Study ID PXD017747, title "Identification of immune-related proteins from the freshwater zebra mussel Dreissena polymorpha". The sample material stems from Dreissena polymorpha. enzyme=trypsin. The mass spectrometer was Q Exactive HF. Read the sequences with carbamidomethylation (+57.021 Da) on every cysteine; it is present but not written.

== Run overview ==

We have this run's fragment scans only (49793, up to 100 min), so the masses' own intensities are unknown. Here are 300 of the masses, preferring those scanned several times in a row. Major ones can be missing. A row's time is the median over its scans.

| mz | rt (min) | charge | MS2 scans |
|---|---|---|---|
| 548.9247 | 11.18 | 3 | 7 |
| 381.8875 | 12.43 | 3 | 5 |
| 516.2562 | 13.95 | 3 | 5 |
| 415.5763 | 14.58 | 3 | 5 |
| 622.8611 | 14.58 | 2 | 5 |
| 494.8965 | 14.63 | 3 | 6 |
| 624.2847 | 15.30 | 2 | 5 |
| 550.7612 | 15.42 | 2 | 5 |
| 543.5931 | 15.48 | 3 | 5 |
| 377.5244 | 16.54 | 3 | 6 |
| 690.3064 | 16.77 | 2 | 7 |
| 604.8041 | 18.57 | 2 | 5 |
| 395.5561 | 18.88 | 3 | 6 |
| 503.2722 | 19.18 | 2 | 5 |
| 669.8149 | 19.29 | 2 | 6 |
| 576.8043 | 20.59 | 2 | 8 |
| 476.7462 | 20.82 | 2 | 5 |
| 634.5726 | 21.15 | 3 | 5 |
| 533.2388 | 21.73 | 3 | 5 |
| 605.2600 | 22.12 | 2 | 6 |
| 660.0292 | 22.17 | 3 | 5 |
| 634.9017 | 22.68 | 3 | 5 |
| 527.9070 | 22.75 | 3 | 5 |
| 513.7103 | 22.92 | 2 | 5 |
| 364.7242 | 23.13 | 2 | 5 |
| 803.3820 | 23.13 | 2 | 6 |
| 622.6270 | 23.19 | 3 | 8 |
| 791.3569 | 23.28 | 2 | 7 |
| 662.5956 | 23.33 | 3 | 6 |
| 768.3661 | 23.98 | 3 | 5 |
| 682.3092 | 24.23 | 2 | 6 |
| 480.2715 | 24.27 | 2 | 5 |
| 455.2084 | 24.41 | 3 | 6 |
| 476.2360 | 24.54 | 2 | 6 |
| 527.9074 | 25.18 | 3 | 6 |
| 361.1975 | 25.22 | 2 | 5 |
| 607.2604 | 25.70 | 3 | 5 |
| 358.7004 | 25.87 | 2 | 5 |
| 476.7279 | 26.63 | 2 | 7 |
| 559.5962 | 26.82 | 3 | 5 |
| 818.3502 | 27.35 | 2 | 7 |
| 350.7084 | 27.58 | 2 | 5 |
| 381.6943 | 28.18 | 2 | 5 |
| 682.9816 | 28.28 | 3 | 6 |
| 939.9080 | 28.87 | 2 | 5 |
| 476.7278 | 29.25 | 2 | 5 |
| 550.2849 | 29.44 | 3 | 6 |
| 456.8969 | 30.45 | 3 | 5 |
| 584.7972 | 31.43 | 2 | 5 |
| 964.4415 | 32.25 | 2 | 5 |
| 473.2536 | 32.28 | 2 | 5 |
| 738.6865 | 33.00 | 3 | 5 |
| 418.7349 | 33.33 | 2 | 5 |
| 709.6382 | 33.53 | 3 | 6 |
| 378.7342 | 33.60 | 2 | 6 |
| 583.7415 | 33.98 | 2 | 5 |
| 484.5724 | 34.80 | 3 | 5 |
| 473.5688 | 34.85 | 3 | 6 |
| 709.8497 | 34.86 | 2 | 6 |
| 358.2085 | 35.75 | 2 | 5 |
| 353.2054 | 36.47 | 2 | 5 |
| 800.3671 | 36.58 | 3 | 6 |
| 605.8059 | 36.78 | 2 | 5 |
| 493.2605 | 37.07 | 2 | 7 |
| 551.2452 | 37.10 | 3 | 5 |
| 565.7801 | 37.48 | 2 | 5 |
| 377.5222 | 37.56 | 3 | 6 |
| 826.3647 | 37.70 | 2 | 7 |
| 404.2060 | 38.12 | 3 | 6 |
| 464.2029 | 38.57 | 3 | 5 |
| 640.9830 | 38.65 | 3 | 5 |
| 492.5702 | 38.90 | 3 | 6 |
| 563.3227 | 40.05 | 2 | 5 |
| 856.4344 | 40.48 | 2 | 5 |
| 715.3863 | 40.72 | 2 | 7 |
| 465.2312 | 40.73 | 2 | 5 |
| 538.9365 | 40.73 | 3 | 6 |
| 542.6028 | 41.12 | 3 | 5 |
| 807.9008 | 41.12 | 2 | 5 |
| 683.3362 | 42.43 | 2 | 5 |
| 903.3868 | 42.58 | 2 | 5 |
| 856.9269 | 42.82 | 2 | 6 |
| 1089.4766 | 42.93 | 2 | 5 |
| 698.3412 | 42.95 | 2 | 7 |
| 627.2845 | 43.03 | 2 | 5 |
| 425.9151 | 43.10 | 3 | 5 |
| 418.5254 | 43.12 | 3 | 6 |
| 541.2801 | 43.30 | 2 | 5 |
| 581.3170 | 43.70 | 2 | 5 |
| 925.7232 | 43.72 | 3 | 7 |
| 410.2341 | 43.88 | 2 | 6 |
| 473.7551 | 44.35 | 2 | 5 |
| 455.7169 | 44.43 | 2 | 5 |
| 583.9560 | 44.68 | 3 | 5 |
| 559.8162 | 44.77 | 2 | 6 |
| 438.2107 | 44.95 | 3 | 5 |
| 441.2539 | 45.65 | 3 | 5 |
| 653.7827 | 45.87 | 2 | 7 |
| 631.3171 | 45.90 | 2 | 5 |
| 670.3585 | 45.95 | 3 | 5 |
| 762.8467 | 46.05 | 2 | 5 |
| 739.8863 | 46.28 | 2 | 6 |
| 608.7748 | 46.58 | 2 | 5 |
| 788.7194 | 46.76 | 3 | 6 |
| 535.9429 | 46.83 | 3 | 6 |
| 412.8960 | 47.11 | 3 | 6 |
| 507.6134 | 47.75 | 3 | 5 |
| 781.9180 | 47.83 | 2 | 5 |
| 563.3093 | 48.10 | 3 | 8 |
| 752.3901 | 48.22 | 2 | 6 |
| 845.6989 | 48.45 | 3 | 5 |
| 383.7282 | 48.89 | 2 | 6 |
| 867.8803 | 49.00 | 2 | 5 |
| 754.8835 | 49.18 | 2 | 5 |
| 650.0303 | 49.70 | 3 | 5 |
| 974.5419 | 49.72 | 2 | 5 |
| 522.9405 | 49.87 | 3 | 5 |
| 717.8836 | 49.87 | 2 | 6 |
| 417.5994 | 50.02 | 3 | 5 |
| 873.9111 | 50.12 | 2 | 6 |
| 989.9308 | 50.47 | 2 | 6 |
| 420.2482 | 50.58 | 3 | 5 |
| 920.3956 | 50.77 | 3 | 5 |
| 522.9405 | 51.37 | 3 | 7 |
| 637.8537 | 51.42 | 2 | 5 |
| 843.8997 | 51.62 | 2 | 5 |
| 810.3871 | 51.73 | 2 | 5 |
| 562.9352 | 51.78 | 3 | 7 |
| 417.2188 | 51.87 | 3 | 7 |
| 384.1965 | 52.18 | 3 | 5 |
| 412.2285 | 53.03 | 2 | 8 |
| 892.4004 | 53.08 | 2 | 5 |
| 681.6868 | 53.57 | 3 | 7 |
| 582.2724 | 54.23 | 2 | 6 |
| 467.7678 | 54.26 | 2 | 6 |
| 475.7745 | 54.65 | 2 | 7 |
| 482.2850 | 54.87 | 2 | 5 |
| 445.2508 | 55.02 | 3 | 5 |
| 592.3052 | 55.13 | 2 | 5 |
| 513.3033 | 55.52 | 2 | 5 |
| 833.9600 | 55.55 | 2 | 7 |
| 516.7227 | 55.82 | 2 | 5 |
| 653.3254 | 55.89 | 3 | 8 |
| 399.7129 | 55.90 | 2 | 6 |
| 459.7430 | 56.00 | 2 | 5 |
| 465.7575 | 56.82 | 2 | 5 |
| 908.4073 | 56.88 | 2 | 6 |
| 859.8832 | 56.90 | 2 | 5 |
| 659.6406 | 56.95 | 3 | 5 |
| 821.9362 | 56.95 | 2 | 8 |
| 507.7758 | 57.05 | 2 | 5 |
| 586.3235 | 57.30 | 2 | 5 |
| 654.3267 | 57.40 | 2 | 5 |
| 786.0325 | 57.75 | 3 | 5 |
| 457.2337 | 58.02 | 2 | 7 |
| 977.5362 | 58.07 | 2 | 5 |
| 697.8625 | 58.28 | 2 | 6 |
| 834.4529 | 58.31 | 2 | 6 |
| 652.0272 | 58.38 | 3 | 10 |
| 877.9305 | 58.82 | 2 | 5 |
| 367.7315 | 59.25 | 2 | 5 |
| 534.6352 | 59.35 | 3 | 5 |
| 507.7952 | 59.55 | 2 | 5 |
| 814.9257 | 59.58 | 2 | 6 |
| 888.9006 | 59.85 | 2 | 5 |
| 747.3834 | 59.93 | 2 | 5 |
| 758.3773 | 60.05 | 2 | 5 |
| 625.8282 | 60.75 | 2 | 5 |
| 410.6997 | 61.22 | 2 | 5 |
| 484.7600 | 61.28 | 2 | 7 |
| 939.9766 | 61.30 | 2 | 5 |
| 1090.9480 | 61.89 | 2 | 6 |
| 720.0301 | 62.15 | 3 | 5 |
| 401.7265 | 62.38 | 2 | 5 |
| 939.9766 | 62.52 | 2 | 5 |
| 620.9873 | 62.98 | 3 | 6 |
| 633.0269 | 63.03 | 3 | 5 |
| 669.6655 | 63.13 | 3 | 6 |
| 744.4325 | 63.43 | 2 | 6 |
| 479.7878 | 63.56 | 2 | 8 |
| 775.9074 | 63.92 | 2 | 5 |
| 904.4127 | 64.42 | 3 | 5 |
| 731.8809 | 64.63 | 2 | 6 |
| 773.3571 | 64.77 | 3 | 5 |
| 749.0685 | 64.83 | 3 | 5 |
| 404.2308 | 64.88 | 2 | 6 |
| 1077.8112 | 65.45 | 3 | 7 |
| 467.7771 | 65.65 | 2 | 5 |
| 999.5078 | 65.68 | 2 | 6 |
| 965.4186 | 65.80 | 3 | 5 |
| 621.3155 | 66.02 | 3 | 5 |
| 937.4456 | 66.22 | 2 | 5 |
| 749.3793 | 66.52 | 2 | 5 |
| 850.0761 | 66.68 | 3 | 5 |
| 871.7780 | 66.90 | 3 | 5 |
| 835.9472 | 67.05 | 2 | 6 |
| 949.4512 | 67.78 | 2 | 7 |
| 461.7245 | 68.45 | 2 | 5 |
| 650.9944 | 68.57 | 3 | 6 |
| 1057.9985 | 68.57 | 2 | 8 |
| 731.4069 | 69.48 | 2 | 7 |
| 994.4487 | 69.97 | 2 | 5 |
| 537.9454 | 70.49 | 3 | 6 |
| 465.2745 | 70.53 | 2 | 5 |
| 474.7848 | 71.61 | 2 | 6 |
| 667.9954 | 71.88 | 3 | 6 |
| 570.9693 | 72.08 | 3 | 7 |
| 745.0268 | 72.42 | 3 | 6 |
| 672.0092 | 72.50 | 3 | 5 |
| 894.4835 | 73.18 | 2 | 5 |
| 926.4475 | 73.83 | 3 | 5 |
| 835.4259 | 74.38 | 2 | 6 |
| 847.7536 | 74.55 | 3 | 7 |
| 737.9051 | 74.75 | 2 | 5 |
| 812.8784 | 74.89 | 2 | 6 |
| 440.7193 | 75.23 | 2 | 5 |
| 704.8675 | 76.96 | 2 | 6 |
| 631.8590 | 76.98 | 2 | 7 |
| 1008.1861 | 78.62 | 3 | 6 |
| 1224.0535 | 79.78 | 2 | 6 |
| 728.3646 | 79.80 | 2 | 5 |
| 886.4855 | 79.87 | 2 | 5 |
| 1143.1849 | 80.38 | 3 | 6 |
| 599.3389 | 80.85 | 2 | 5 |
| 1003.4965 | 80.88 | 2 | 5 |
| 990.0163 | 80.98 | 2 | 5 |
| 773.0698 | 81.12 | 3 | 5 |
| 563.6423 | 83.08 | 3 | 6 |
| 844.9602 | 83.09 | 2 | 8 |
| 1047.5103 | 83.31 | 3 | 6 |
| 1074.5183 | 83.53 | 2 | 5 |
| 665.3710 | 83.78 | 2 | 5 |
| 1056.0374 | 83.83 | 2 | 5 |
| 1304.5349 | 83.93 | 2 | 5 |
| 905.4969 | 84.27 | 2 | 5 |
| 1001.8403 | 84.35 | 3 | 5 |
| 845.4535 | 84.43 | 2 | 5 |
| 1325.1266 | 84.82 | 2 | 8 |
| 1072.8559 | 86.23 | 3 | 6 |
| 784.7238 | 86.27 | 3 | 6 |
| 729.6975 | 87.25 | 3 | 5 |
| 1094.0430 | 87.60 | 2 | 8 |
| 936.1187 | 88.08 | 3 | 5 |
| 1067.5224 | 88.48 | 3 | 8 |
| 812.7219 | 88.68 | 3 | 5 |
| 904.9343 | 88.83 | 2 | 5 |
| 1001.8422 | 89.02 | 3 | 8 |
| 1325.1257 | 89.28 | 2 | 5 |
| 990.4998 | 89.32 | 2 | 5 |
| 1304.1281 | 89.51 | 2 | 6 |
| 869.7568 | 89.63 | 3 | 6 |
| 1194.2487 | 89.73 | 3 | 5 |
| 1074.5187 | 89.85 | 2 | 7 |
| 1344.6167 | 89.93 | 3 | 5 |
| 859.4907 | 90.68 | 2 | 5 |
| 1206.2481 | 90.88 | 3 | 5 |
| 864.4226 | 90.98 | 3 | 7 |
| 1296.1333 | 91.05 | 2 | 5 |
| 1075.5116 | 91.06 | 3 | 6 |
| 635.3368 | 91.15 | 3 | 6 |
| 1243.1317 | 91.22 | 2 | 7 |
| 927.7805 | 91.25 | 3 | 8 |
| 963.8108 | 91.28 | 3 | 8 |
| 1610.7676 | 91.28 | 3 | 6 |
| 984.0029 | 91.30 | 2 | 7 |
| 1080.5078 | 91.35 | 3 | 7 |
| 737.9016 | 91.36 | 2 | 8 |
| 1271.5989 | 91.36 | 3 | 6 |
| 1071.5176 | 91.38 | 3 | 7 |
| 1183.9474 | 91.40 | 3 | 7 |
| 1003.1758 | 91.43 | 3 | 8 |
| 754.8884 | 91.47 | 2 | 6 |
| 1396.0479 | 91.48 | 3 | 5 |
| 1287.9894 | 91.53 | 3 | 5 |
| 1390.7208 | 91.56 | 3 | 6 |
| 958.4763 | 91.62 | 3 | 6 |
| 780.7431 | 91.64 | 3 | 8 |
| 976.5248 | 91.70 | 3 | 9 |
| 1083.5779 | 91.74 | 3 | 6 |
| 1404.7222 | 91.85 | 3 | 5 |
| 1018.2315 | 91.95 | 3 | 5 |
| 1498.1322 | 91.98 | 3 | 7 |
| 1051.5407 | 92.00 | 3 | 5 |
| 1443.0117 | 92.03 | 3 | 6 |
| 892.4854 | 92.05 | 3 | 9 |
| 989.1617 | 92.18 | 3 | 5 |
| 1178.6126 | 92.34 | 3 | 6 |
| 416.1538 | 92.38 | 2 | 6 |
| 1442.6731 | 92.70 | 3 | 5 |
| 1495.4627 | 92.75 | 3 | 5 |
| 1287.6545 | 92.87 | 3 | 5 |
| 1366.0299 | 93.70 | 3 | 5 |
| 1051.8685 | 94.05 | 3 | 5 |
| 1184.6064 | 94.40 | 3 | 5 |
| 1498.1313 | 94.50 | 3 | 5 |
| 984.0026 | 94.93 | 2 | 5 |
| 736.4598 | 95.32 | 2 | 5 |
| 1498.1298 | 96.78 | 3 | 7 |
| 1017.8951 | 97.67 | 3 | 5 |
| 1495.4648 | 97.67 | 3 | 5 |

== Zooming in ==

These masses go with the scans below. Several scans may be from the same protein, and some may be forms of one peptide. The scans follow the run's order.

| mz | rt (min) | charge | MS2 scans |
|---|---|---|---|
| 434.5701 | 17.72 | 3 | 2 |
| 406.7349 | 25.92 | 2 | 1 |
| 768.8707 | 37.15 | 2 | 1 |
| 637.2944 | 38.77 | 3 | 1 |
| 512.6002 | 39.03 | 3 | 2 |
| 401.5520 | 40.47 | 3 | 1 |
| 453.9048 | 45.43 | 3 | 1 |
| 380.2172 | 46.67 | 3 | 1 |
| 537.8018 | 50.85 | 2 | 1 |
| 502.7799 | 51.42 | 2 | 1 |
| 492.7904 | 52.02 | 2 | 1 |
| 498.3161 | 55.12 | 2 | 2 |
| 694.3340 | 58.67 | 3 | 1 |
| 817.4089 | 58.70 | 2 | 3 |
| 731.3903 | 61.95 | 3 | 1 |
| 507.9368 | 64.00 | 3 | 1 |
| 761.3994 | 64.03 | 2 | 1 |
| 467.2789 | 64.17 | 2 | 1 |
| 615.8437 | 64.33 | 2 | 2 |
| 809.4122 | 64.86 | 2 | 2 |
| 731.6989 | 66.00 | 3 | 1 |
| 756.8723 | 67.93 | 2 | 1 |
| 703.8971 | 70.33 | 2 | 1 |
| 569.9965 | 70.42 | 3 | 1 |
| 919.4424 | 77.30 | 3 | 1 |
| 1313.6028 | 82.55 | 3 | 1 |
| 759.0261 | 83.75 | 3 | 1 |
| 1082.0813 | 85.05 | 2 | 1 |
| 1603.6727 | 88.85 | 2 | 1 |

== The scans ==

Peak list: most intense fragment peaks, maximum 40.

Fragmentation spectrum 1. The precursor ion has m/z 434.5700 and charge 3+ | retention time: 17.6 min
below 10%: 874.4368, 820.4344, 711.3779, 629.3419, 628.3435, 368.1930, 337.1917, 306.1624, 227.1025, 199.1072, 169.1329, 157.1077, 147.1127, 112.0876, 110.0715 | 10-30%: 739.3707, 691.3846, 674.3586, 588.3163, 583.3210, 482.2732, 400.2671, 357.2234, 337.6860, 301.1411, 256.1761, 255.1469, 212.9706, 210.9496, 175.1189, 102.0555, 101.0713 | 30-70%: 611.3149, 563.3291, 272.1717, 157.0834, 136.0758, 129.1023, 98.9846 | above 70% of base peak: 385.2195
Fragment annotation:
imm(Q): 101.0713
imm(E): 102.0555
imm(R-NH3): 112.0876
imm(Y): 136.0758
y1-H2O: 157.1077
y1: 175.1189
EP-CO internal: 199.1072
EP internal: 227.1025
y2-NH3: 255.1469
b2: 256.1761
y2: 272.1717
b5^2: 306.1624
y5-NH3^2: 337.6860
a3: 357.2234
b3-NH3: 368.1930
b3: 385.2195
y3: 400.2671
b4: 482.2732
y4: 563.3291
a5: 583.3210
b5: 611.3149
y5-NH3: 674.3586
y5: 691.3846
a6: 711.3779
b6: 739.3707
y6: 820.4344
Interpretation: RVEPEQYKPR
Confidence in the match: high
Source protein: Actin-modulator (DPMN_004108, A0A9D4RVD9)

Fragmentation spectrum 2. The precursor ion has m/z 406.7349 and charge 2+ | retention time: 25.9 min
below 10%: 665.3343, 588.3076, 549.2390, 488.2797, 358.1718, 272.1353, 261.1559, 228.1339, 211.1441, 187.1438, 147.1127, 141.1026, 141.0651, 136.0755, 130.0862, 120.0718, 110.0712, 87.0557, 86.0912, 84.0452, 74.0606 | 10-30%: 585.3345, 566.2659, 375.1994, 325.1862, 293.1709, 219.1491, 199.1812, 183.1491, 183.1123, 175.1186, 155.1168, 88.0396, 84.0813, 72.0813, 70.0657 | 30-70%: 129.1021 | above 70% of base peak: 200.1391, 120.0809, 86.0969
Fragment annotation:
imm(P): 70.0657
imm(K-NH3): 84.0813
imm(L/I): 86.0969
a1: 87.0557
y1-H2O: 129.1021
y1-NH3: 130.0862
y1: 147.1127
LP-CO internal: 183.1491
a2: 200.1391
LP internal: 211.1441
b2: 228.1339
y2: 261.1559
y5^2: 293.1709
b3: 325.1862
y3-NH3: 358.1718
y3: 375.1994
y4: 488.2797
y5: 585.3345
Interpretation: NLPINNK
Confidence in the match: fairly high
Source protein: glutathione transferase (DPMN_000426, A0A9D4MI44)

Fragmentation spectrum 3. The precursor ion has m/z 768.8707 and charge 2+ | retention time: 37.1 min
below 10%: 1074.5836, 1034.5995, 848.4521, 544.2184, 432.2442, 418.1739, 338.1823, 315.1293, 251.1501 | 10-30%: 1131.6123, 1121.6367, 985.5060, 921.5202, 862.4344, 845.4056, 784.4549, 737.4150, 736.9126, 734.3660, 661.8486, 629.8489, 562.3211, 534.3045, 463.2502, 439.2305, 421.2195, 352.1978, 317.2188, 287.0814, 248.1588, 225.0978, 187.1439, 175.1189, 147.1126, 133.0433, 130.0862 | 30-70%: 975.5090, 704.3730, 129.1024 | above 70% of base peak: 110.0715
Fragment annotation:
y1-H2O: 129.1024
y1-NH3: 130.0862
imm(C(cam)): 133.0433
y1: 147.1126
y2: 248.1588
b3-H2O: 287.0814
CTGV internal: 418.1739
y4: 463.2502
b6-H2O: 544.2184
y5: 562.3211
y7: 734.3660
y8-NH3: 845.4056
y8: 862.4344
y9: 975.5090
y10: 1074.5836
y11: 1131.6123
Interpretation: GSCTGVLQGDVSQTK
Confidence in the match: high
Source protein: Dienelactone hydrolase domain-containing protein (DPMN_183205, A0A9D4DHS5)
Probable co-eluting peptide: TLHSIHGM[Oxidation]IVDGLK, 2+, precursor 768.91. Ions: y3 317.2188, b3 352.1978, y4 432.2442, b4 439.2305, y8 848.4521, y9 985.5060

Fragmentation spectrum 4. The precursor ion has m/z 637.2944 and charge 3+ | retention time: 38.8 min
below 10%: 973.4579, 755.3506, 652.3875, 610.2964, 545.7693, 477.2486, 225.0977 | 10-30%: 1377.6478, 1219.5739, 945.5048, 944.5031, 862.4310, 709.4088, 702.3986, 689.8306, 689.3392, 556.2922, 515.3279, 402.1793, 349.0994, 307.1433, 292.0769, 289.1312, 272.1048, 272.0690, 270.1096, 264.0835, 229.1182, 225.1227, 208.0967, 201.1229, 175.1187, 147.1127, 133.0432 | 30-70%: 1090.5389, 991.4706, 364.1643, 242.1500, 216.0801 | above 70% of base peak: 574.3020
Fragment annotation:
imm(C(cam)): 133.0432
y1: 147.1127
EV-CO internal: 201.1229
b2-NH3: 225.1227
EV internal: 229.1182
b2: 242.1500
CM-CO internal: 264.0835
y2-H2O: 289.1312
CM internal: 292.0769
y2: 307.1433
CMG internal: 349.0994
y3: 364.1643
b3: 402.1793
y4: 477.2486
y9^2: 545.7693
y5: 574.3020
y10^2: 610.2964
y6: 702.3986
y7: 862.4310
y8-H2O: 973.4579
y8: 991.4706
y9: 1090.5389
y10: 1219.5739
y12: 1377.6478
Interpretation: LQCMGTEVECKPIGCK
Confidence in the match: medium

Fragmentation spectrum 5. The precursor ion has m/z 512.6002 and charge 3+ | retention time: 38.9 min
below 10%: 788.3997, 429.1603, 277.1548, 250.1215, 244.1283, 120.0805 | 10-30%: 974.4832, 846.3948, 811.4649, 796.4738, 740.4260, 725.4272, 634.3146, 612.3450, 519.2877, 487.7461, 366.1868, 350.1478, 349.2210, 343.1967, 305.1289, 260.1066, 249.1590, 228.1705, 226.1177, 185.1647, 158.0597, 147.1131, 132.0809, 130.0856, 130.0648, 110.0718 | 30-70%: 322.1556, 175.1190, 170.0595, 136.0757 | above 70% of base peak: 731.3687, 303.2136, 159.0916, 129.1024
Fragment annotation:
imm(Y): 136.0757
imm(W): 159.0916
y1: 175.1190
VK internal: 228.1705
KD internal: 244.1283
YI-CO internal: 249.1590
YI internal: 277.1548
y2: 303.2136
a2: 322.1556
VKD internal: 343.1967
b2: 350.1478
y6^2: 366.1868
DPDT internal: 429.1603
y8^2: 487.7461
y4: 519.2877
y5: 634.3146
y6: 731.3687
b6-NH3: 788.3997
y7: 846.3948
y8: 974.4832
Interpretation: WYIVKDPDTDKR
Confidence in the match: high
Source protein: Secreted protein (DPMN_039099, A0A9D4RNV3)

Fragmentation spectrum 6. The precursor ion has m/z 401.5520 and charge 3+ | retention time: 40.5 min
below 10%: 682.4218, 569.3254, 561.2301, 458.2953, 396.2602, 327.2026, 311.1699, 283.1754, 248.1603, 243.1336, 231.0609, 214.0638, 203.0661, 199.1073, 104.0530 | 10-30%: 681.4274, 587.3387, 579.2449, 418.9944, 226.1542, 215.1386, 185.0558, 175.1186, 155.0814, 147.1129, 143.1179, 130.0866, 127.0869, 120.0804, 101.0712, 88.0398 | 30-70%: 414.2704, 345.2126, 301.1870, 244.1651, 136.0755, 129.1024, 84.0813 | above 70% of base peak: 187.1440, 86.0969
Fragment annotation:
imm(K-NH3): 84.0813
imm(L/I): 86.0969
a1: 88.0398
GP-CO internal: 127.0869
y1-H2O: 129.1024
y1-NH3: 130.0866
imm(Y): 136.0755
y1: 147.1129
GP internal: 155.0814
a2: 203.0661
y2-H2O: 226.1542
b2: 231.0609
y2: 244.1651
y3-H2O: 283.1754
y3: 301.1870
y4-H2O: 396.2602
y4: 414.2704
b5-H2O: 561.2301
b5: 579.2449
y7: 681.4274
Interpretation: DDYKGPILGPK
Confidence in the match: high
Source protein: Calponin-homology (CH) domain-containing protein (DPMN_044802, A0A9D4HZ24)

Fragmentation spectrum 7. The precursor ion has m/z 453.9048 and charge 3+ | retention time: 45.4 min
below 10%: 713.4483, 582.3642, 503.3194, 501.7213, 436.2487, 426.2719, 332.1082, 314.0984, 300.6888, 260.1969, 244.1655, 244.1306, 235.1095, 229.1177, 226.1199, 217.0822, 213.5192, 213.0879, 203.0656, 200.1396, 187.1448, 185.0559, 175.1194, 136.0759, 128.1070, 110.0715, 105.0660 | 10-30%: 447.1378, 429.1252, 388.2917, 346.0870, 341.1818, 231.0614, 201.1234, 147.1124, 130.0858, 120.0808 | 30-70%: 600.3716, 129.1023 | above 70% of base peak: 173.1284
Fragment annotation:
y1-H2O: 129.1023
y1-NH3: 130.0858
y1: 147.1124
a2: 173.1284
b2: 201.1234
DD-CO internal: 203.0656
PD internal: 213.0879
DT internal: 217.0822
ID internal: 229.1177
DD internal: 231.0614
DK internal: 244.1306
y2: 260.1969
y5^2: 300.6888
DDT-H2O internal: 314.0984
DDT internal: 332.1082
PDK internal: 341.1818
DDD internal: 346.0870
y3: 388.2917
DDDT internal: 447.1378
y4: 503.3194
y5-H2O: 582.3642
y5: 600.3716
Interpretation: SIDDDTLPDKLK
Confidence in the match: high
Source protein: Calx-beta domain-containing protein (DPMN_033043, A0A9D4M330)

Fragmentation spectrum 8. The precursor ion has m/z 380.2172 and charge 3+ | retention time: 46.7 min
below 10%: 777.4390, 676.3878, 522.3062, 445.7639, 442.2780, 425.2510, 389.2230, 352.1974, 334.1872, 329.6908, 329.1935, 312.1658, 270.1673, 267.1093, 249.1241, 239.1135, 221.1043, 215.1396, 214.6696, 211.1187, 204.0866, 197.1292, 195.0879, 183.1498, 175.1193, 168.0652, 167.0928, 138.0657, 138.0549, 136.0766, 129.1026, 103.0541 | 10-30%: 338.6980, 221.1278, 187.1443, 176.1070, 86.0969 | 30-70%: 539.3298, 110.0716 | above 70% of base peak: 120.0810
Fragment annotation:
imm(L/I): 86.0969
imm(H): 110.0716
imm(F): 120.0810
y1: 175.1193
TL-CO internal: 187.1443
TL-H2O internal: 197.1292
TH-CO internal: 211.1187
TL internal: 215.1396
TH-H2O internal: 221.1043
a2: 221.1278
TH internal: 239.1135
b2: 249.1241
y5^2: 270.1673
y3-NH3: 312.1658
y3: 329.1935
LTH-H2O internal: 334.1872
y6^2: 338.6980
LTH internal: 352.1974
y7^2: 389.2230
y4-NH3: 425.2510
y4: 442.2780
y8^2: 445.7639
y5-NH3: 522.3062
y5: 539.3298
y6: 676.3878
y7: 777.4390
Interpretation: FTLTHPLGPR
Confidence in the match: high
Source protein: Calx-beta domain-containing protein (DPMN_033043, A0A9D4M330)

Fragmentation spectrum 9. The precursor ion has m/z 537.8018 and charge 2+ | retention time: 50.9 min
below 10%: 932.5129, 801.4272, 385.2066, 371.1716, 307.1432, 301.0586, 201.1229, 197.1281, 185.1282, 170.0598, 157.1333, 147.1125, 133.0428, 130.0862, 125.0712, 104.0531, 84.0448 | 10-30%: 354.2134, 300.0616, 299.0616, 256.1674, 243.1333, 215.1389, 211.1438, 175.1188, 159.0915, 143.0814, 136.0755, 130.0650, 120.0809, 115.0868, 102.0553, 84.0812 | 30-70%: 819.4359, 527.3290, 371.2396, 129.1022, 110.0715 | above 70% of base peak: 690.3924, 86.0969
Fragment annotation:
imm(E-H2O): 84.0448
imm(L/I): 86.0969
imm(E): 102.0553
a2: 115.0868
b2-H2O: 125.0712
imm(Y): 136.0755
b2: 143.0814
AL-CO internal: 157.1333
y1: 175.1188
AL internal: 185.1282
VP internal: 197.1281
LE-CO internal: 215.1389
LE internal: 243.1333
b3: 256.1674
y3-NH3: 354.2134
y3: 371.2396
b4: 385.2066
y5: 527.3290
y6: 690.3924
y7: 819.4359
y8: 932.5129
Interpretation: AALEYGVPVR
Confidence in the match: high
Source protein: Calponin-homology (CH) domain-containing protein (DPMN_044802, A0A9D4HZ24)

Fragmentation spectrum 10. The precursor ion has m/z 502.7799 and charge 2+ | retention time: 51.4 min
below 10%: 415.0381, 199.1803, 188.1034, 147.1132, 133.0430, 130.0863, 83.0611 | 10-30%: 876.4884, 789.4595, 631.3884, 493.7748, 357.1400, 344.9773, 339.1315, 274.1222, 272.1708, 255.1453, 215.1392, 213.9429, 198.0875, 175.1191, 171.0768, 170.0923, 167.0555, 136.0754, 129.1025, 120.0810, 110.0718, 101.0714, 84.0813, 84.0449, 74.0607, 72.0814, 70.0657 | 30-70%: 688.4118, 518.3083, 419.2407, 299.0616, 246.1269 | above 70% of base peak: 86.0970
Fragment annotation:
imm(P): 70.0657
imm(V): 72.0814
imm(T): 74.0607
imm(Q-NH3): 84.0449
imm(L/I): 86.0970
a1: 101.0714
imm(F): 120.0810
y1: 175.1191
a2: 188.1034
b2-H2O: 198.0875
y2-NH3: 255.1453
y2: 272.1708
b4-NH3: 357.1400
y3: 419.2407
precursor-H2O^2: 493.7748
y4: 518.3083
y5: 631.3884
y6: 688.4118
y7: 789.4595
y8: 876.4884
Interpretation: QSTGLVFPR
Confidence in the match: high
Source protein: Secreted protein (DPMN_039099, A0A9D4RNV3)

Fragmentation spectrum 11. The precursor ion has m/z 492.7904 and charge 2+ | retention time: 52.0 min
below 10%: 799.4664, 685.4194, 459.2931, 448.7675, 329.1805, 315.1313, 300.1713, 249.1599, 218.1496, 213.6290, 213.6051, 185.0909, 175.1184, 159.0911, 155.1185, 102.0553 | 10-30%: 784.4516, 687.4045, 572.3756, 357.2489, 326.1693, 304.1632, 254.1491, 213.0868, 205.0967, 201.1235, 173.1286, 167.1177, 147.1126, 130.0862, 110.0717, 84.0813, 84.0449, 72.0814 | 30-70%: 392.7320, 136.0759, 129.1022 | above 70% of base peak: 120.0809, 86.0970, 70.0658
Fragment annotation:
imm(P): 70.0658
imm(Q-NH3): 84.0449
imm(K-NH3): 84.0813
imm(L/I): 86.0970
y1-H2O: 129.1022
y1-NH3: 130.0862
y1: 147.1126
a2: 173.1286
SP internal: 185.0909
b2: 201.1235
PD internal: 213.0868
y2: 218.1496
PDL internal: 326.1693
y3-NH3: 329.1805
y7^2: 392.7320
y4: 459.2931
y5: 572.3756
y6: 687.4045
y7: 784.4516
Interpretation: LSPDLLQAK
Confidence in the match: high
Source protein: Calx-beta domain-containing protein (DPMN_033043, A0A9D4M330)

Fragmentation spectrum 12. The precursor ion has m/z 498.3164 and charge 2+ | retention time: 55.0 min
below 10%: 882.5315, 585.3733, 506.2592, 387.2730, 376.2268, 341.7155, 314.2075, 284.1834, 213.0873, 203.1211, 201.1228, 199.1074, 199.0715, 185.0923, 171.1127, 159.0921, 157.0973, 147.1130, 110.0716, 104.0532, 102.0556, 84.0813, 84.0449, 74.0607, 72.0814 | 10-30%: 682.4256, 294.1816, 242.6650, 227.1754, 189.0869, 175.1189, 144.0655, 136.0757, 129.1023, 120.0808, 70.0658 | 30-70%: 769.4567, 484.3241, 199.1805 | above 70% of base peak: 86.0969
Fragment annotation:
imm(P): 70.0658
imm(V): 72.0814
imm(T): 74.0607
imm(L/I): 86.0969
SP-CO internal: 157.0973
PT-CO internal: 171.1127
y1: 175.1189
SP internal: 185.0923
PT internal: 199.1074
a2: 199.1805
LS internal: 201.1228
b2: 227.1754
y4^2: 242.6650
y5-H2O^2: 284.1834
b3: 314.2075
y6^2: 341.7155
y7-H2O^2: 376.2268
y3: 387.2730
y4: 484.3241
y5: 585.3733
y6: 682.4256
y7: 769.4567
Interpretation: LLSPTPVLR
Confidence in the match: high
Source protein: Calx-beta domain-containing protein (DPMN_033043, A0A9D4M330)

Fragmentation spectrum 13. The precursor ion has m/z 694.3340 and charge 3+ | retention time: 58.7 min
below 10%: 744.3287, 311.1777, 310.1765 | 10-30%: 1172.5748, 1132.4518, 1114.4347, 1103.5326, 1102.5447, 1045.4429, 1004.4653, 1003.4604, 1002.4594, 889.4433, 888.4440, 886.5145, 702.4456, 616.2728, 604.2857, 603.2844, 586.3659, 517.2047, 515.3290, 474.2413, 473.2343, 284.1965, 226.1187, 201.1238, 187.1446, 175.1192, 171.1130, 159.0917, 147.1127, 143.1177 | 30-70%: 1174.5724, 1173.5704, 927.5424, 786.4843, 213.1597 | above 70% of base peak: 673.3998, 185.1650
Fragment annotation:
y1: 175.1192
y4: 515.3290
b4: 517.2047
y5: 586.3659
b5: 616.2728
y6: 673.3998
b6: 744.3287
y7: 786.4843
b10-H2O: 1114.4347
b10: 1132.4518
Interpretation: SEYHVQEGDSYLSANIIR
Confidence in the match: high
Source protein: Calx-beta domain-containing protein (DPMN_033043, A0A9D4M330)

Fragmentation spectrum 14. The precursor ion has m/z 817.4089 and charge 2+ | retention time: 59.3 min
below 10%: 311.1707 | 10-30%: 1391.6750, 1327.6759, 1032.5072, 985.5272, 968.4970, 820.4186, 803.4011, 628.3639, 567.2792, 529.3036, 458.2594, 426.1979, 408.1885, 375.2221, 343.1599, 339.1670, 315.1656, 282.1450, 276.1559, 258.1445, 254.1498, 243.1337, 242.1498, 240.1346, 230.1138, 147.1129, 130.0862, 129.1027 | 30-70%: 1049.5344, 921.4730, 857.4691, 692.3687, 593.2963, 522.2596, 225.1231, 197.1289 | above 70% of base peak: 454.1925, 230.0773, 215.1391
Fragment annotation:
y1-H2O: 129.1027
y1-NH3: 130.0862
y1: 147.1129
a2: 215.1391
b2-H2O: 225.1231
GGD internal: 230.0773
QT internal: 230.1138
LQ internal: 242.1498
b2: 243.1337
y2-H2O: 258.1445
y2: 276.1559
b3-H2O: 282.1450
b4-H2O: 339.1670
LGGD internal: 343.1599
y3: 375.2221
b5-H2O: 454.1925
y4-CH4SO: 458.2594
y4: 522.2596
b6-H2O: 567.2792
y5: 593.2963
y6-CH4SO: 628.3639
y6: 692.3687
y7-NH3: 803.4011
y7: 820.4186
y8-CH4SO: 857.4691
y8: 921.4730
y9-CH4SO: 985.5272
y9-NH3: 1032.5072
y9: 1049.5344
y13: 1391.6750
Interpretation: ELGGDLQTQVAM[Oxidation]VEK
Confidence in the match: high
Source protein: CAP N-terminal domain-containing protein (DPMN_070863, A0A9D3Z251)

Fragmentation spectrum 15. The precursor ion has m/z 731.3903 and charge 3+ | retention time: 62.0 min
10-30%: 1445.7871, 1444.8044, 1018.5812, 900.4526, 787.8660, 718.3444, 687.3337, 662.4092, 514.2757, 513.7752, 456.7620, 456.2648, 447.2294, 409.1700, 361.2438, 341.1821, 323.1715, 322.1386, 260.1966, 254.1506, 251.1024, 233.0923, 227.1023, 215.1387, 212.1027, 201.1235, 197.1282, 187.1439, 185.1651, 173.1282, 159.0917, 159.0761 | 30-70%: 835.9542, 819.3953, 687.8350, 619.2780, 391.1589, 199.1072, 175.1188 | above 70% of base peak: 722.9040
Fragment annotation:
b2: 159.0761
y2: 260.1966
b3: 322.1386
y3: 361.2438
b4-H2O: 391.1589
b4: 409.1700
y6: 662.4092
y13^2: 722.9040
y15^2: 835.9542
y9: 1018.5812
y13: 1444.8044
Interpretation: SAYSIPEPNSKDQISTLTLK
Confidence in the match: fairly high
Source protein: Calx-beta domain-containing protein (DPMN_033043, A0A9D4M330)

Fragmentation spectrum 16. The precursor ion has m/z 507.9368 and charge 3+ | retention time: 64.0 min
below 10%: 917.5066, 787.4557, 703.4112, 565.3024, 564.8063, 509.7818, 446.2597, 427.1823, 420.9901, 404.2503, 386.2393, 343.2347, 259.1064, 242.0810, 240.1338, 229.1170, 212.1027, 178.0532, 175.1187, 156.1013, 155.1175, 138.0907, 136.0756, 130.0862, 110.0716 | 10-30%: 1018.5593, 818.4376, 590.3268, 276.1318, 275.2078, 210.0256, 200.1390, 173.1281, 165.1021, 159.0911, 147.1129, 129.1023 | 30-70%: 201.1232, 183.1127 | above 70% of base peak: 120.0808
Fragment annotation:
imm(F): 120.0808
y1-H2O: 129.1023
y1-NH3: 130.0862
y1: 147.1129
imm(W): 159.0911
a2: 201.1232
b2: 229.1170
y2: 275.2078
FQ internal: 276.1318
y3-H2O: 386.2393
y3: 404.2503
y8^2: 509.7818
y9-H2O^2: 564.8063
y9-NH3^2: 565.3024
y4: 590.3268
y5: 703.4112
y6: 818.4376
y7: 917.5066
y8: 1018.5593
Interpretation: EVFQTVDLWEKK
Confidence in the match: high
Source protein: Calponin-homology (CH) domain-containing protein (DPMN_044802, A0A9D4HZ24)

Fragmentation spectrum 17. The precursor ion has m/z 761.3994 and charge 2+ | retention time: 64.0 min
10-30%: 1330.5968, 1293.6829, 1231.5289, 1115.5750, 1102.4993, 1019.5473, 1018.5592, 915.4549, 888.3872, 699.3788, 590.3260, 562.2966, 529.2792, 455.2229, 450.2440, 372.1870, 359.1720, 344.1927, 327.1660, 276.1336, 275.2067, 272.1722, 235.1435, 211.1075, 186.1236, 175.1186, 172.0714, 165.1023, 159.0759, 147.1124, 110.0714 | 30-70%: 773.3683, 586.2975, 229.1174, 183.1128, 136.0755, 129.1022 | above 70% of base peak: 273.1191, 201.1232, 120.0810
The same neutral mass as scan 16, at another charge and at about the same time. Shared peaks include that scan's b2, y1, y2, y4 and y8.
Fragment annotation:
imm(F): 120.0810
y1-H2O: 129.1022
y1: 147.1124
a2: 201.1232
b2-H2O: 211.1075
b2: 229.1174
y2: 275.2067
y4: 590.3260
y8: 1018.5592
y10: 1293.6829
Interpretation: EVFQTVDLWEKK
Confidence in the match: fairly high
Source protein: Calponin-homology (CH) domain-containing protein (DPMN_044802, A0A9D4HZ24)

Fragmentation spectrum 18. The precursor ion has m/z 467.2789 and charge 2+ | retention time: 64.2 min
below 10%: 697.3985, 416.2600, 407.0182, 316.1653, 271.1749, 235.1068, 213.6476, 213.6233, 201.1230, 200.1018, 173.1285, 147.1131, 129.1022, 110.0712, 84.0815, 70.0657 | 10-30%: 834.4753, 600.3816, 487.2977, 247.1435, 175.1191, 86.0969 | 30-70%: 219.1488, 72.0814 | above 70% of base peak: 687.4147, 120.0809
Fragment annotation:
imm(V): 72.0814
imm(L/I): 86.0969
imm(F): 120.0809
SL-CO internal: 173.1285
y1: 175.1191
AQ internal: 200.1018
SL internal: 201.1230
a2: 219.1488
FS internal: 235.1068
b2: 247.1435
y2-NH3: 271.1749
b3-H2O: 316.1653
y3: 416.2600
y4: 487.2977
y5: 600.3816
y6: 687.4147
y7: 834.4753
Interpretation: VFSLAQLR
Confidence in the match: high
Source protein: Calx-beta domain-containing protein (DPMN_033043, A0A9D4M330)

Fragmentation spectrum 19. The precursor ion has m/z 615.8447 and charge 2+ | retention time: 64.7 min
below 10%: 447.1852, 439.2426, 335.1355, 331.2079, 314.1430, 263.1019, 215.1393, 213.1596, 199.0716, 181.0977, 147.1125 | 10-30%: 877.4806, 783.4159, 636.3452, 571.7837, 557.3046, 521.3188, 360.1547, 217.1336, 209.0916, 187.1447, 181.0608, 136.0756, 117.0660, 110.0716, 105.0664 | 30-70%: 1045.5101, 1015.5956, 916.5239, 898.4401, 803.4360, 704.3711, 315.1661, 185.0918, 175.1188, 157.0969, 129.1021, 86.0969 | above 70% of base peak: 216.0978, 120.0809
Fragment annotation:
imm(L/I): 86.0969
imm(F): 120.0809
GV-CO internal: 129.1021
GV internal: 157.0969
y1: 175.1188
b2-NH3: 199.0716
VL internal: 213.1596
b2: 216.0978
b3: 315.1661
y3: 331.2079
y5: 557.3046
y6: 704.3711
y7: 803.4360
y8: 916.5239
y9: 1015.5956
Interpretation: SQVLVFPEGVR
Confidence in the match: high
Source protein: Calx-beta domain-containing protein (DPMN_033043, A0A9D4M330)
Probable co-eluting peptide: SPFDFDAFKR, 2+, precursor 615.30. Ions: b2 185.0918, b4 447.1852, y4 521.3188, y5 636.3452, y6 783.4159, y7 898.4401, y8 1045.5101

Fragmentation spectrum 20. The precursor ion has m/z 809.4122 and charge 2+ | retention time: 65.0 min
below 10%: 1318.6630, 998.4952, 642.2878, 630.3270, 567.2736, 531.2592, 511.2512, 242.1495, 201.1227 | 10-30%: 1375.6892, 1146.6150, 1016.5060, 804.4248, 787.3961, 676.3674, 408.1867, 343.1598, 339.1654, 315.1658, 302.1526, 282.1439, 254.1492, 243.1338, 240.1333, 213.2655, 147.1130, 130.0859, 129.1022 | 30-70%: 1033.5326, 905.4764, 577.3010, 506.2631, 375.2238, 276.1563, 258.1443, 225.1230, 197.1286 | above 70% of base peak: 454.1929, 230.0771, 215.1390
Against scan 14, this peptide measures about 15.99 Da lighter. The peaks in common include scan 14's b2, y1, y2 and y3. Moved by the same mass: scan 14's y4 to 506.2631, y5 to 577.3010, y6 to 676.3674, y7 to 804.4248, y8 to 905.4764.
Fragment annotation:
y1-H2O: 129.1022
y1-NH3: 130.0859
y1: 147.1130
a2: 215.1390
b2-H2O: 225.1230
GGD internal: 230.0771
LQ internal: 242.1495
b2: 243.1338
y2-H2O: 258.1443
y2: 276.1563
b3-H2O: 282.1439
VAM internal: 302.1526
b4-H2O: 339.1654
LGGD internal: 343.1598
y3: 375.2238
b5-H2O: 454.1929
y4: 506.2631
b6-H2O: 567.2736
y5: 577.3010
y6: 676.3674
y7-NH3: 787.3961
y7: 804.4248
y8: 905.4764
y9-NH3: 1016.5060
y9: 1033.5326
y10: 1146.6150
y12: 1318.6630
y13: 1375.6892
Interpretation: ELGGDLQTQVAMVEK
Confidence in the match: high
Source protein: CAP N-terminal domain-containing protein (DPMN_070863, A0A9D3Z251)

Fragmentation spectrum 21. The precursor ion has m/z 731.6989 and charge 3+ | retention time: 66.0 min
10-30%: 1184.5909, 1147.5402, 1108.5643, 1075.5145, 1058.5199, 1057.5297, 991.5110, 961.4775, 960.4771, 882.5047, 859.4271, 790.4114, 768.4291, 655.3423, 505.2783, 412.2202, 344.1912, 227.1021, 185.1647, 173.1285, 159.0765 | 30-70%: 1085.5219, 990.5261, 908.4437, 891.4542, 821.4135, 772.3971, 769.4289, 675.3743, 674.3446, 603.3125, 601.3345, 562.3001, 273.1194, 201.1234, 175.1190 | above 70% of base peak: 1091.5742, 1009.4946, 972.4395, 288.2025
Fragment annotation:
y1: 175.1190
y2: 288.2025
y5: 603.3125
y6: 674.3446
y7: 821.4135
y8: 908.4437
b9: 972.4395
y9: 1009.4946
a10: 1057.5297
b10: 1085.5219
y10: 1108.5643
b11: 1184.5909
Interpretation: NREPESTTGLVTSFAAEDLR
Confidence in the match: fairly high
Source protein: Calx-beta domain-containing protein (DPMN_033043, A0A9D4M330)
Probable co-eluting peptide: TGNVTVTDLGPFGGK, 2+, precursor 731.88. Ions: b2 159.0765, b3 273.1194, y5 505.2783, y6 562.3001, y8 790.4114, y9 891.4542, y10 990.5261, y11 1091.5742

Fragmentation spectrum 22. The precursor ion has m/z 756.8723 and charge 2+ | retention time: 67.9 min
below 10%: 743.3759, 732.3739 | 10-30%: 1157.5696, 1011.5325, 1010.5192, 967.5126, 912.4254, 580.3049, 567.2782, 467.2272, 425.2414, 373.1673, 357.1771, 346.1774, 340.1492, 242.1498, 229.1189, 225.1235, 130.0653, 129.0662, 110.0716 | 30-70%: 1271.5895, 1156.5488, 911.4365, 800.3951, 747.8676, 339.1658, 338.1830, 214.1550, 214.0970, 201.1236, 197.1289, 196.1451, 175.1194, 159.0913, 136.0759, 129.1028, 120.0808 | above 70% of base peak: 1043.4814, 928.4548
Fragment annotation:
imm(Y): 136.0759
y1: 175.1194
LD-CO internal: 201.1236
a2: 214.1550
b2-NH3: 225.1235
LD internal: 229.1189
b2: 242.1498
y2: 338.1830
b3-H2O: 339.1658
b3-NH3: 340.1492
b3: 357.1771
y3: 467.2272
b5-H2O: 567.2782
y4: 580.3049
y5: 743.3759
precursor-H2O^2: 747.8676
y6: 800.3951
y7-NH3: 911.4365
y7: 928.4548
y8: 1043.4814
y10: 1271.5895
Interpretation: QLDIDQGYLEYR
Confidence in the match: high
Source protein: Calx-beta domain-containing protein (DPMN_033043, A0A9D4M330)

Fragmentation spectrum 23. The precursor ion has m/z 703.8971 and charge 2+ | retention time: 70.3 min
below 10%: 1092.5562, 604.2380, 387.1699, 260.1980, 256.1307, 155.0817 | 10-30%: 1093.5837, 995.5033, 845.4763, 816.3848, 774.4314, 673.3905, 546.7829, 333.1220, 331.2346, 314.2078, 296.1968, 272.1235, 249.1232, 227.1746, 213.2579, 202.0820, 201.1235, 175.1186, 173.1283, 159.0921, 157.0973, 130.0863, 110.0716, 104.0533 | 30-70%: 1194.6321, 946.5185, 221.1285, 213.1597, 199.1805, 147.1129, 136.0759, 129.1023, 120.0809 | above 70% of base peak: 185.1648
Fragment annotation:
imm(F): 120.0809
y1-H2O: 129.1023
y1-NH3: 130.0863
y1: 147.1129
VT-CO internal: 173.1283
a2: 185.1648
VT internal: 201.1235
b2: 213.1597
TF-CO internal: 221.1285
TF internal: 249.1232
y2: 260.1980
b3-H2O: 296.1968
b3: 314.2078
y3: 331.2346
y6: 673.3905
y7: 774.4314
y8: 845.4763
y9: 946.5185
y10: 1093.5837
y11: 1194.6321
Interpretation: IVTFTATNLDAIK
Confidence in the match: high
Source protein: Uncharacterized protein (DPMN_003936, A0A9D4MQA7)

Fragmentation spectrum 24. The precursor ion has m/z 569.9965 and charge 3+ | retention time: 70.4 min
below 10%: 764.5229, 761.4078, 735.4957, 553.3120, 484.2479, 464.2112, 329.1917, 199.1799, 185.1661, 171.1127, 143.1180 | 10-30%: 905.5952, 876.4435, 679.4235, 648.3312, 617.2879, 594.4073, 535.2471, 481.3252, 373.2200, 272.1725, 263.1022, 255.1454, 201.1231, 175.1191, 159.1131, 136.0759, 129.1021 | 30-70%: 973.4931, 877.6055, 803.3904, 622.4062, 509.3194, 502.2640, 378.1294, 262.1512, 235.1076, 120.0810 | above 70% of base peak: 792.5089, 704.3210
Fragment annotation:
LG-CO internal: 143.1180
LG internal: 171.1127
y1: 175.1191
y2-NH3: 255.1454
y2: 272.1725
y3: 373.2200
a5: 481.3252
y4-H2O: 484.2479
y4: 502.2640
b5: 509.3194
a6: 594.4073
y5: 617.2879
b6: 622.4062
y6: 704.3210
b7: 735.4957
b8: 792.5089
y7: 803.3904
a9: 877.6055
b9: 905.5952
y9: 973.4931
Interpretation: GRVPVILGLVSDETPR
Confidence in the match: high
Source protein: Calx-beta domain-containing protein (DPMN_033043, A0A9D4M330)

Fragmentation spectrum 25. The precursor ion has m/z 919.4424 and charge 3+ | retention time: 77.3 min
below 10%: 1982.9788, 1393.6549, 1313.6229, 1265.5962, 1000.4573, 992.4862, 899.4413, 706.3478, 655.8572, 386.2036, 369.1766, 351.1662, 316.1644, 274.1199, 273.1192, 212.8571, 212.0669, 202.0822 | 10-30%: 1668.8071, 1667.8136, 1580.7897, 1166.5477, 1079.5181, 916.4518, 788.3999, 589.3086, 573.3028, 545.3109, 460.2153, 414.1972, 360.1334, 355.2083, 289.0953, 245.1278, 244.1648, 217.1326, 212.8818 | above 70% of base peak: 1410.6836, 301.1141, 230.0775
Fragment annotation:
a2: 202.0822
b2-H2O: 212.0669
PF-CO internal: 217.1326
b2: 230.0775
PF internal: 245.1278
a3: 273.1192
IC internal: 274.1199
CQ internal: 289.0953
b3: 301.1141
PAF internal: 316.1644
y3: 355.2083
CQA internal: 360.1334
a4: 386.2036
b4: 414.1972
PAFSG internal: 460.2153
PAFSGL internal: 573.3028
y5: 589.3086
y7: 788.3999
y8-NH3: 899.4413
y8: 916.4518
y9: 1079.5181
y10: 1166.5477
y11: 1313.6229
y12-NH3: 1393.6549
y12: 1410.6836
y14: 1580.7897
y15: 1667.8136
y15+i: 1668.8071
y18: 1982.9788
Interpretation: DNAICQAPAFSGLPFSYQAQSFHAK via the M+1 peak
Confidence in the match: high
Source protein: Calx-beta domain-containing protein (DPMN_033043, A0A9D4M330)

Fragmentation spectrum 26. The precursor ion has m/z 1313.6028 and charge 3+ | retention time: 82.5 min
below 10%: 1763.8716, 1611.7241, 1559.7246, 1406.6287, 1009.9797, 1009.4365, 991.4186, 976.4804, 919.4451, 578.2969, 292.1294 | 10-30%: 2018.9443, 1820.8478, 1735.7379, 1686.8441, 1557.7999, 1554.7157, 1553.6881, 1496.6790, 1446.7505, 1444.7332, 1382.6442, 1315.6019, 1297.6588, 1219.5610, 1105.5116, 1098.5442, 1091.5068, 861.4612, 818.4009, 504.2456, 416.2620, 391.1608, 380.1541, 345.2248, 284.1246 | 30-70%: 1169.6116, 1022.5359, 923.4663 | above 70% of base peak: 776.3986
Fragment annotation:
y3: 345.2248
b3: 391.1608
y4: 416.2620
b4: 504.2456
y8: 861.4612
y9: 976.4804
y19^2: 1009.9797
y10: 1105.5116
y11: 1219.5610
y12: 1382.6442
y13: 1496.6790
y14: 1553.6881
y16: 1763.8716
y17: 1820.8478
y19: 2018.9443
Interpretation: NFELFMYEGCGHAFTNPTGPLGNYNEDACTLALGR via the M+2 peak
Confidence in the match: medium
Next best: NFELFMYEGCGHAFTN[Deamidated]PTGPLGNYNEDACTLALGR via the M+1 peak (very low)
Source protein: Dienelactone hydrolase domain-containing protein (DPMN_183205, A0A9D4DHS5)

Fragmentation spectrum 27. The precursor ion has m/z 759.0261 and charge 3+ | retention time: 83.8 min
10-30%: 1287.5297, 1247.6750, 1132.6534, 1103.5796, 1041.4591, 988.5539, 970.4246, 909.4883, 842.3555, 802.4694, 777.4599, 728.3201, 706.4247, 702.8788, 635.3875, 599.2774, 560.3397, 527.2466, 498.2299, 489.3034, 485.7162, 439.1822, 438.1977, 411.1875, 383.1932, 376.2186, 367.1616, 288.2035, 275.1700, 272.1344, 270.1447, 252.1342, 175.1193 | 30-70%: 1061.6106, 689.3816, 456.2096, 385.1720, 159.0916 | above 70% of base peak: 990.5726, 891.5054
Fragment annotation:
imm(W): 159.0916
b2: 272.1344
y3: 275.1700
y4: 376.2186
b8^2: 485.7162
y5: 489.3034
b4: 498.2299
y6: 560.3397
b5: 599.2774
y7: 689.3816
b6: 728.3201
y8: 802.4694
b7: 842.3555
b8: 970.4246
y9: 988.5539
b9: 1041.4591
y10: 1103.5796
b11: 1287.5297
Interpretation: RDPETENQAMDWIEAITGAK
Confidence in the match: high
Source protein: Calponin-homology (CH) domain-containing protein (DPMN_044802, A0A9D4HZ24)

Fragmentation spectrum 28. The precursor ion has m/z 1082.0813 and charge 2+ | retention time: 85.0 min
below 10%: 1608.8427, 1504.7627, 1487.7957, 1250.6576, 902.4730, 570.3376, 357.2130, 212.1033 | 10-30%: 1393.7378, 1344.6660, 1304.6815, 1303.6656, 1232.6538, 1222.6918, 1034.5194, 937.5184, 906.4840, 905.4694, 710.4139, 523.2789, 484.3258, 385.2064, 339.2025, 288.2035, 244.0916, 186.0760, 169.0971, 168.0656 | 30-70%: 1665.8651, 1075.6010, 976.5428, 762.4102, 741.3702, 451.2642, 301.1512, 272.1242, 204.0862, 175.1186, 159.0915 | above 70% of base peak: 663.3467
Fragment annotation:
y1: 175.1186
b3: 272.1242
a4: 357.2130
b4: 385.2064
y3: 451.2642
y5: 663.3467
y6: 762.4102
y17-H2O^2: 937.5184
y8: 976.5428
y9: 1075.6010
y10: 1222.6918
y12: 1393.7378
y13-NH3: 1504.7627
y14: 1608.8427
y15: 1665.8651
Interpretation: EAALIGSQGNFVTLVPDLYR
Confidence in the match: high
Source protein: Dienelactone hydrolase domain-containing protein (DPMN_183205, A0A9D4DHS5)

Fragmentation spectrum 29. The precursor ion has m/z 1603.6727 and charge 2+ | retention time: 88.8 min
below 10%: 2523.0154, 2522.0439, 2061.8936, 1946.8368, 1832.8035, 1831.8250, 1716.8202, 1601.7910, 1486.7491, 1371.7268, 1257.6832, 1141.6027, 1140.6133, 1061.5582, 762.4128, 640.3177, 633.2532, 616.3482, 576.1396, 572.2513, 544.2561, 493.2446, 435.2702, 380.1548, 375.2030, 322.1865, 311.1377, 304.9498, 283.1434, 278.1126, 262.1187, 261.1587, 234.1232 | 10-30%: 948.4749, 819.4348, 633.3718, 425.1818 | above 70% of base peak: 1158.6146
Fragment annotation:
NF-CO internal: 234.1232
FL internal: 261.1587
NF internal: 262.1187
YN internal: 278.1126
a2: 283.1434
b2: 311.1377
y2: 322.1865
NFL internal: 375.2030
b3: 425.1818
y3: 435.2702
a4: 544.2561
b4: 572.2513
y5-NH3: 616.3482
y5: 633.3718
y6: 762.4128
y7: 819.4348
y8: 948.4749
y9: 1061.5582
y10-H2O: 1140.6133
y10-NH3: 1141.6027
y10: 1158.6146
y11: 1257.6832
y12: 1371.7268
y13: 1486.7491
y14: 1601.7910
y15: 1716.8202
y16: 1831.8250
y17: 1946.8368
y18: 2061.8936
Interpretation: FYNFLDDDDDDDDDDNVPIEGEPTLFR
Confidence in the match: high
Source protein: Actin-modulator (DPMN_004108, A0A9D4RVD9)

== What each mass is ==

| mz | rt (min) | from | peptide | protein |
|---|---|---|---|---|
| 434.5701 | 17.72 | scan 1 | RVEPEQYKPR | Actin-modulator (A0A9D4RVD9) |
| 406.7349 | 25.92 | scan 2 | NLPINNK | glutathione transferase (A0A9D4MI44) |
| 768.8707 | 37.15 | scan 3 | GSCTGVLQGDVSQTK | Dienelactone hydrolase domain-containing protein (A0A9D4DHS5) |
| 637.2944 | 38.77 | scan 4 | LQCMGTEVECKPIGCK (uncertain) | - |
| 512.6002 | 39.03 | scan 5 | WYIVKDPDTDKR | Secreted protein (A0A9D4RNV3) |
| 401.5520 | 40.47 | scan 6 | DDYKGPILGPK | Calponin-homology (CH) domain-containing protein (A0A9D4HZ24) |
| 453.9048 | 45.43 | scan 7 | SIDDDTLPDKLK | Calx-beta domain-containing protein (A0A9D4M330) |
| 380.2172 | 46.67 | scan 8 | FTLTHPLGPR | Calx-beta domain-containing protein (A0A9D4M330) |
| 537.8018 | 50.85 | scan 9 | AALEYGVPVR | Calponin-homology (CH) domain-containing protein (A0A9D4HZ24) |
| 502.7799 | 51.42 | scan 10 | QSTGLVFPR | Secreted protein (A0A9D4RNV3) |
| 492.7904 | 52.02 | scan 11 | LSPDLLQAK | Calx-beta domain-containing protein (A0A9D4M330) |
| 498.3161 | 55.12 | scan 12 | LLSPTPVLR | Calx-beta domain-containing protein (A0A9D4M330) |
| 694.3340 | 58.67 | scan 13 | SEYHVQEGDSYLSANIIR | Calx-beta domain-containing protein (A0A9D4M330) |
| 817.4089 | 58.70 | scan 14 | ELGGDLQTQVAM[Oxidation]VEK | CAP N-terminal domain-containing protein (A0A9D3Z251) |
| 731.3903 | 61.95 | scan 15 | SAYSIPEPNSKDQISTLTLK | Calx-beta domain-containing protein (A0A9D4M330) |
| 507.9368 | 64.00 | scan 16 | EVFQTVDLWEKK | Calponin-homology (CH) domain-containing protein (A0A9D4HZ24) |
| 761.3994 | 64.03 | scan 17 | EVFQTVDLWEKK | Calponin-homology (CH) domain-containing protein (A0A9D4HZ24) |
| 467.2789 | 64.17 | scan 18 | VFSLAQLR | Calx-beta domain-containing protein (A0A9D4M330) |
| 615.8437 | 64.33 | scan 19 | SQVLVFPEGVR | Calx-beta domain-containing protein (A0A9D4M330) |
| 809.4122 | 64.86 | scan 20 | ELGGDLQTQVAMVEK | CAP N-terminal domain-containing protein (A0A9D3Z251) |
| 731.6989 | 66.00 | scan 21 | NREPESTTGLVTSFAAEDLR | Calx-beta domain-containing protein (A0A9D4M330) |
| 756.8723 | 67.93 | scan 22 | QLDIDQGYLEYR | Calx-beta domain-containing protein (A0A9D4M330) |
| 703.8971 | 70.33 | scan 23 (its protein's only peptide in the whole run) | IVTFTATNLDAIK | Uncharacterized protein (A0A9D4MQA7) (rests on one peptide) |
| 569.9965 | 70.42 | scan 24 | GRVPVILGLVSDETPR | Calx-beta domain-containing protein (A0A9D4M330) |
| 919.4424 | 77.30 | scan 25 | DNAICQAPAFSGLPFSYQAQSFHAK via the M+1 peak | Calx-beta domain-containing protein (A0A9D4M330) |
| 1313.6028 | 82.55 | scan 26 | NFELFMYEGCGHAFTNPTGPLGNYNEDACTLALGR via the M+2 peak (uncertain) | Dienelactone hydrolase domain-containing protein (A0A9D4DHS5) |
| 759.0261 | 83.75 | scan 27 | RDPETENQAMDWIEAITGAK | Calponin-homology (CH) domain-containing protein (A0A9D4HZ24) |
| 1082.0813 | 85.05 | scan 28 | EAALIGSQGNFVTLVPDLYR | Dienelactone hydrolase domain-containing protein (A0A9D4DHS5) |
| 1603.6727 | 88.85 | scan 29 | FYNFLDDDDDDDDDDNVPIEGEPTLFR | Actin-modulator (A0A9D4RVD9) |

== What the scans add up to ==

- Scans 1 and 29: 2 peptides of Actin-modulator (DPMN_004108, A0A9D4RVD9). These scans cover residues 209-218 and 302-328 of its 419 residues.
- Scans 3, 26 and 28: 3 peptides of Dienelactone hydrolase domain-containing protein (DPMN_183205, A0A9D4DHS5). These scans cover residues 30-44, 63-82 and 200-234 of its 244 residues.
- Scans 5 and 10: 2 peptides of Secreted protein (DPMN_039099, A0A9D4RNV3). These scans cover residues 35-43 and 67-78 of its 150 residues.
- Scans 6, 9, 16, 17 and 27: 4 peptides of Calponin-homology (CH) domain-containing protein (DPMN_044802, A0A9D4HZ24). These scans cover residues 8-27, 78-99 and 119-129 of its 174 residues.
- Scans 7, 8, 11, 12, 13, 15, 18, 19, 21, 22, 24 and 25: 12 peptides of Calx-beta domain-containing protein (DPMN_033043, A0A9D4M330). These scans cover residues 225-232, 294-302, 456-465, 542-550, 827-846, 1001-1016, 1085-1096, 1408-1419, 1618-1635, 1984-2003, 2035-2045 and 2232-2256 of its 2932 residues.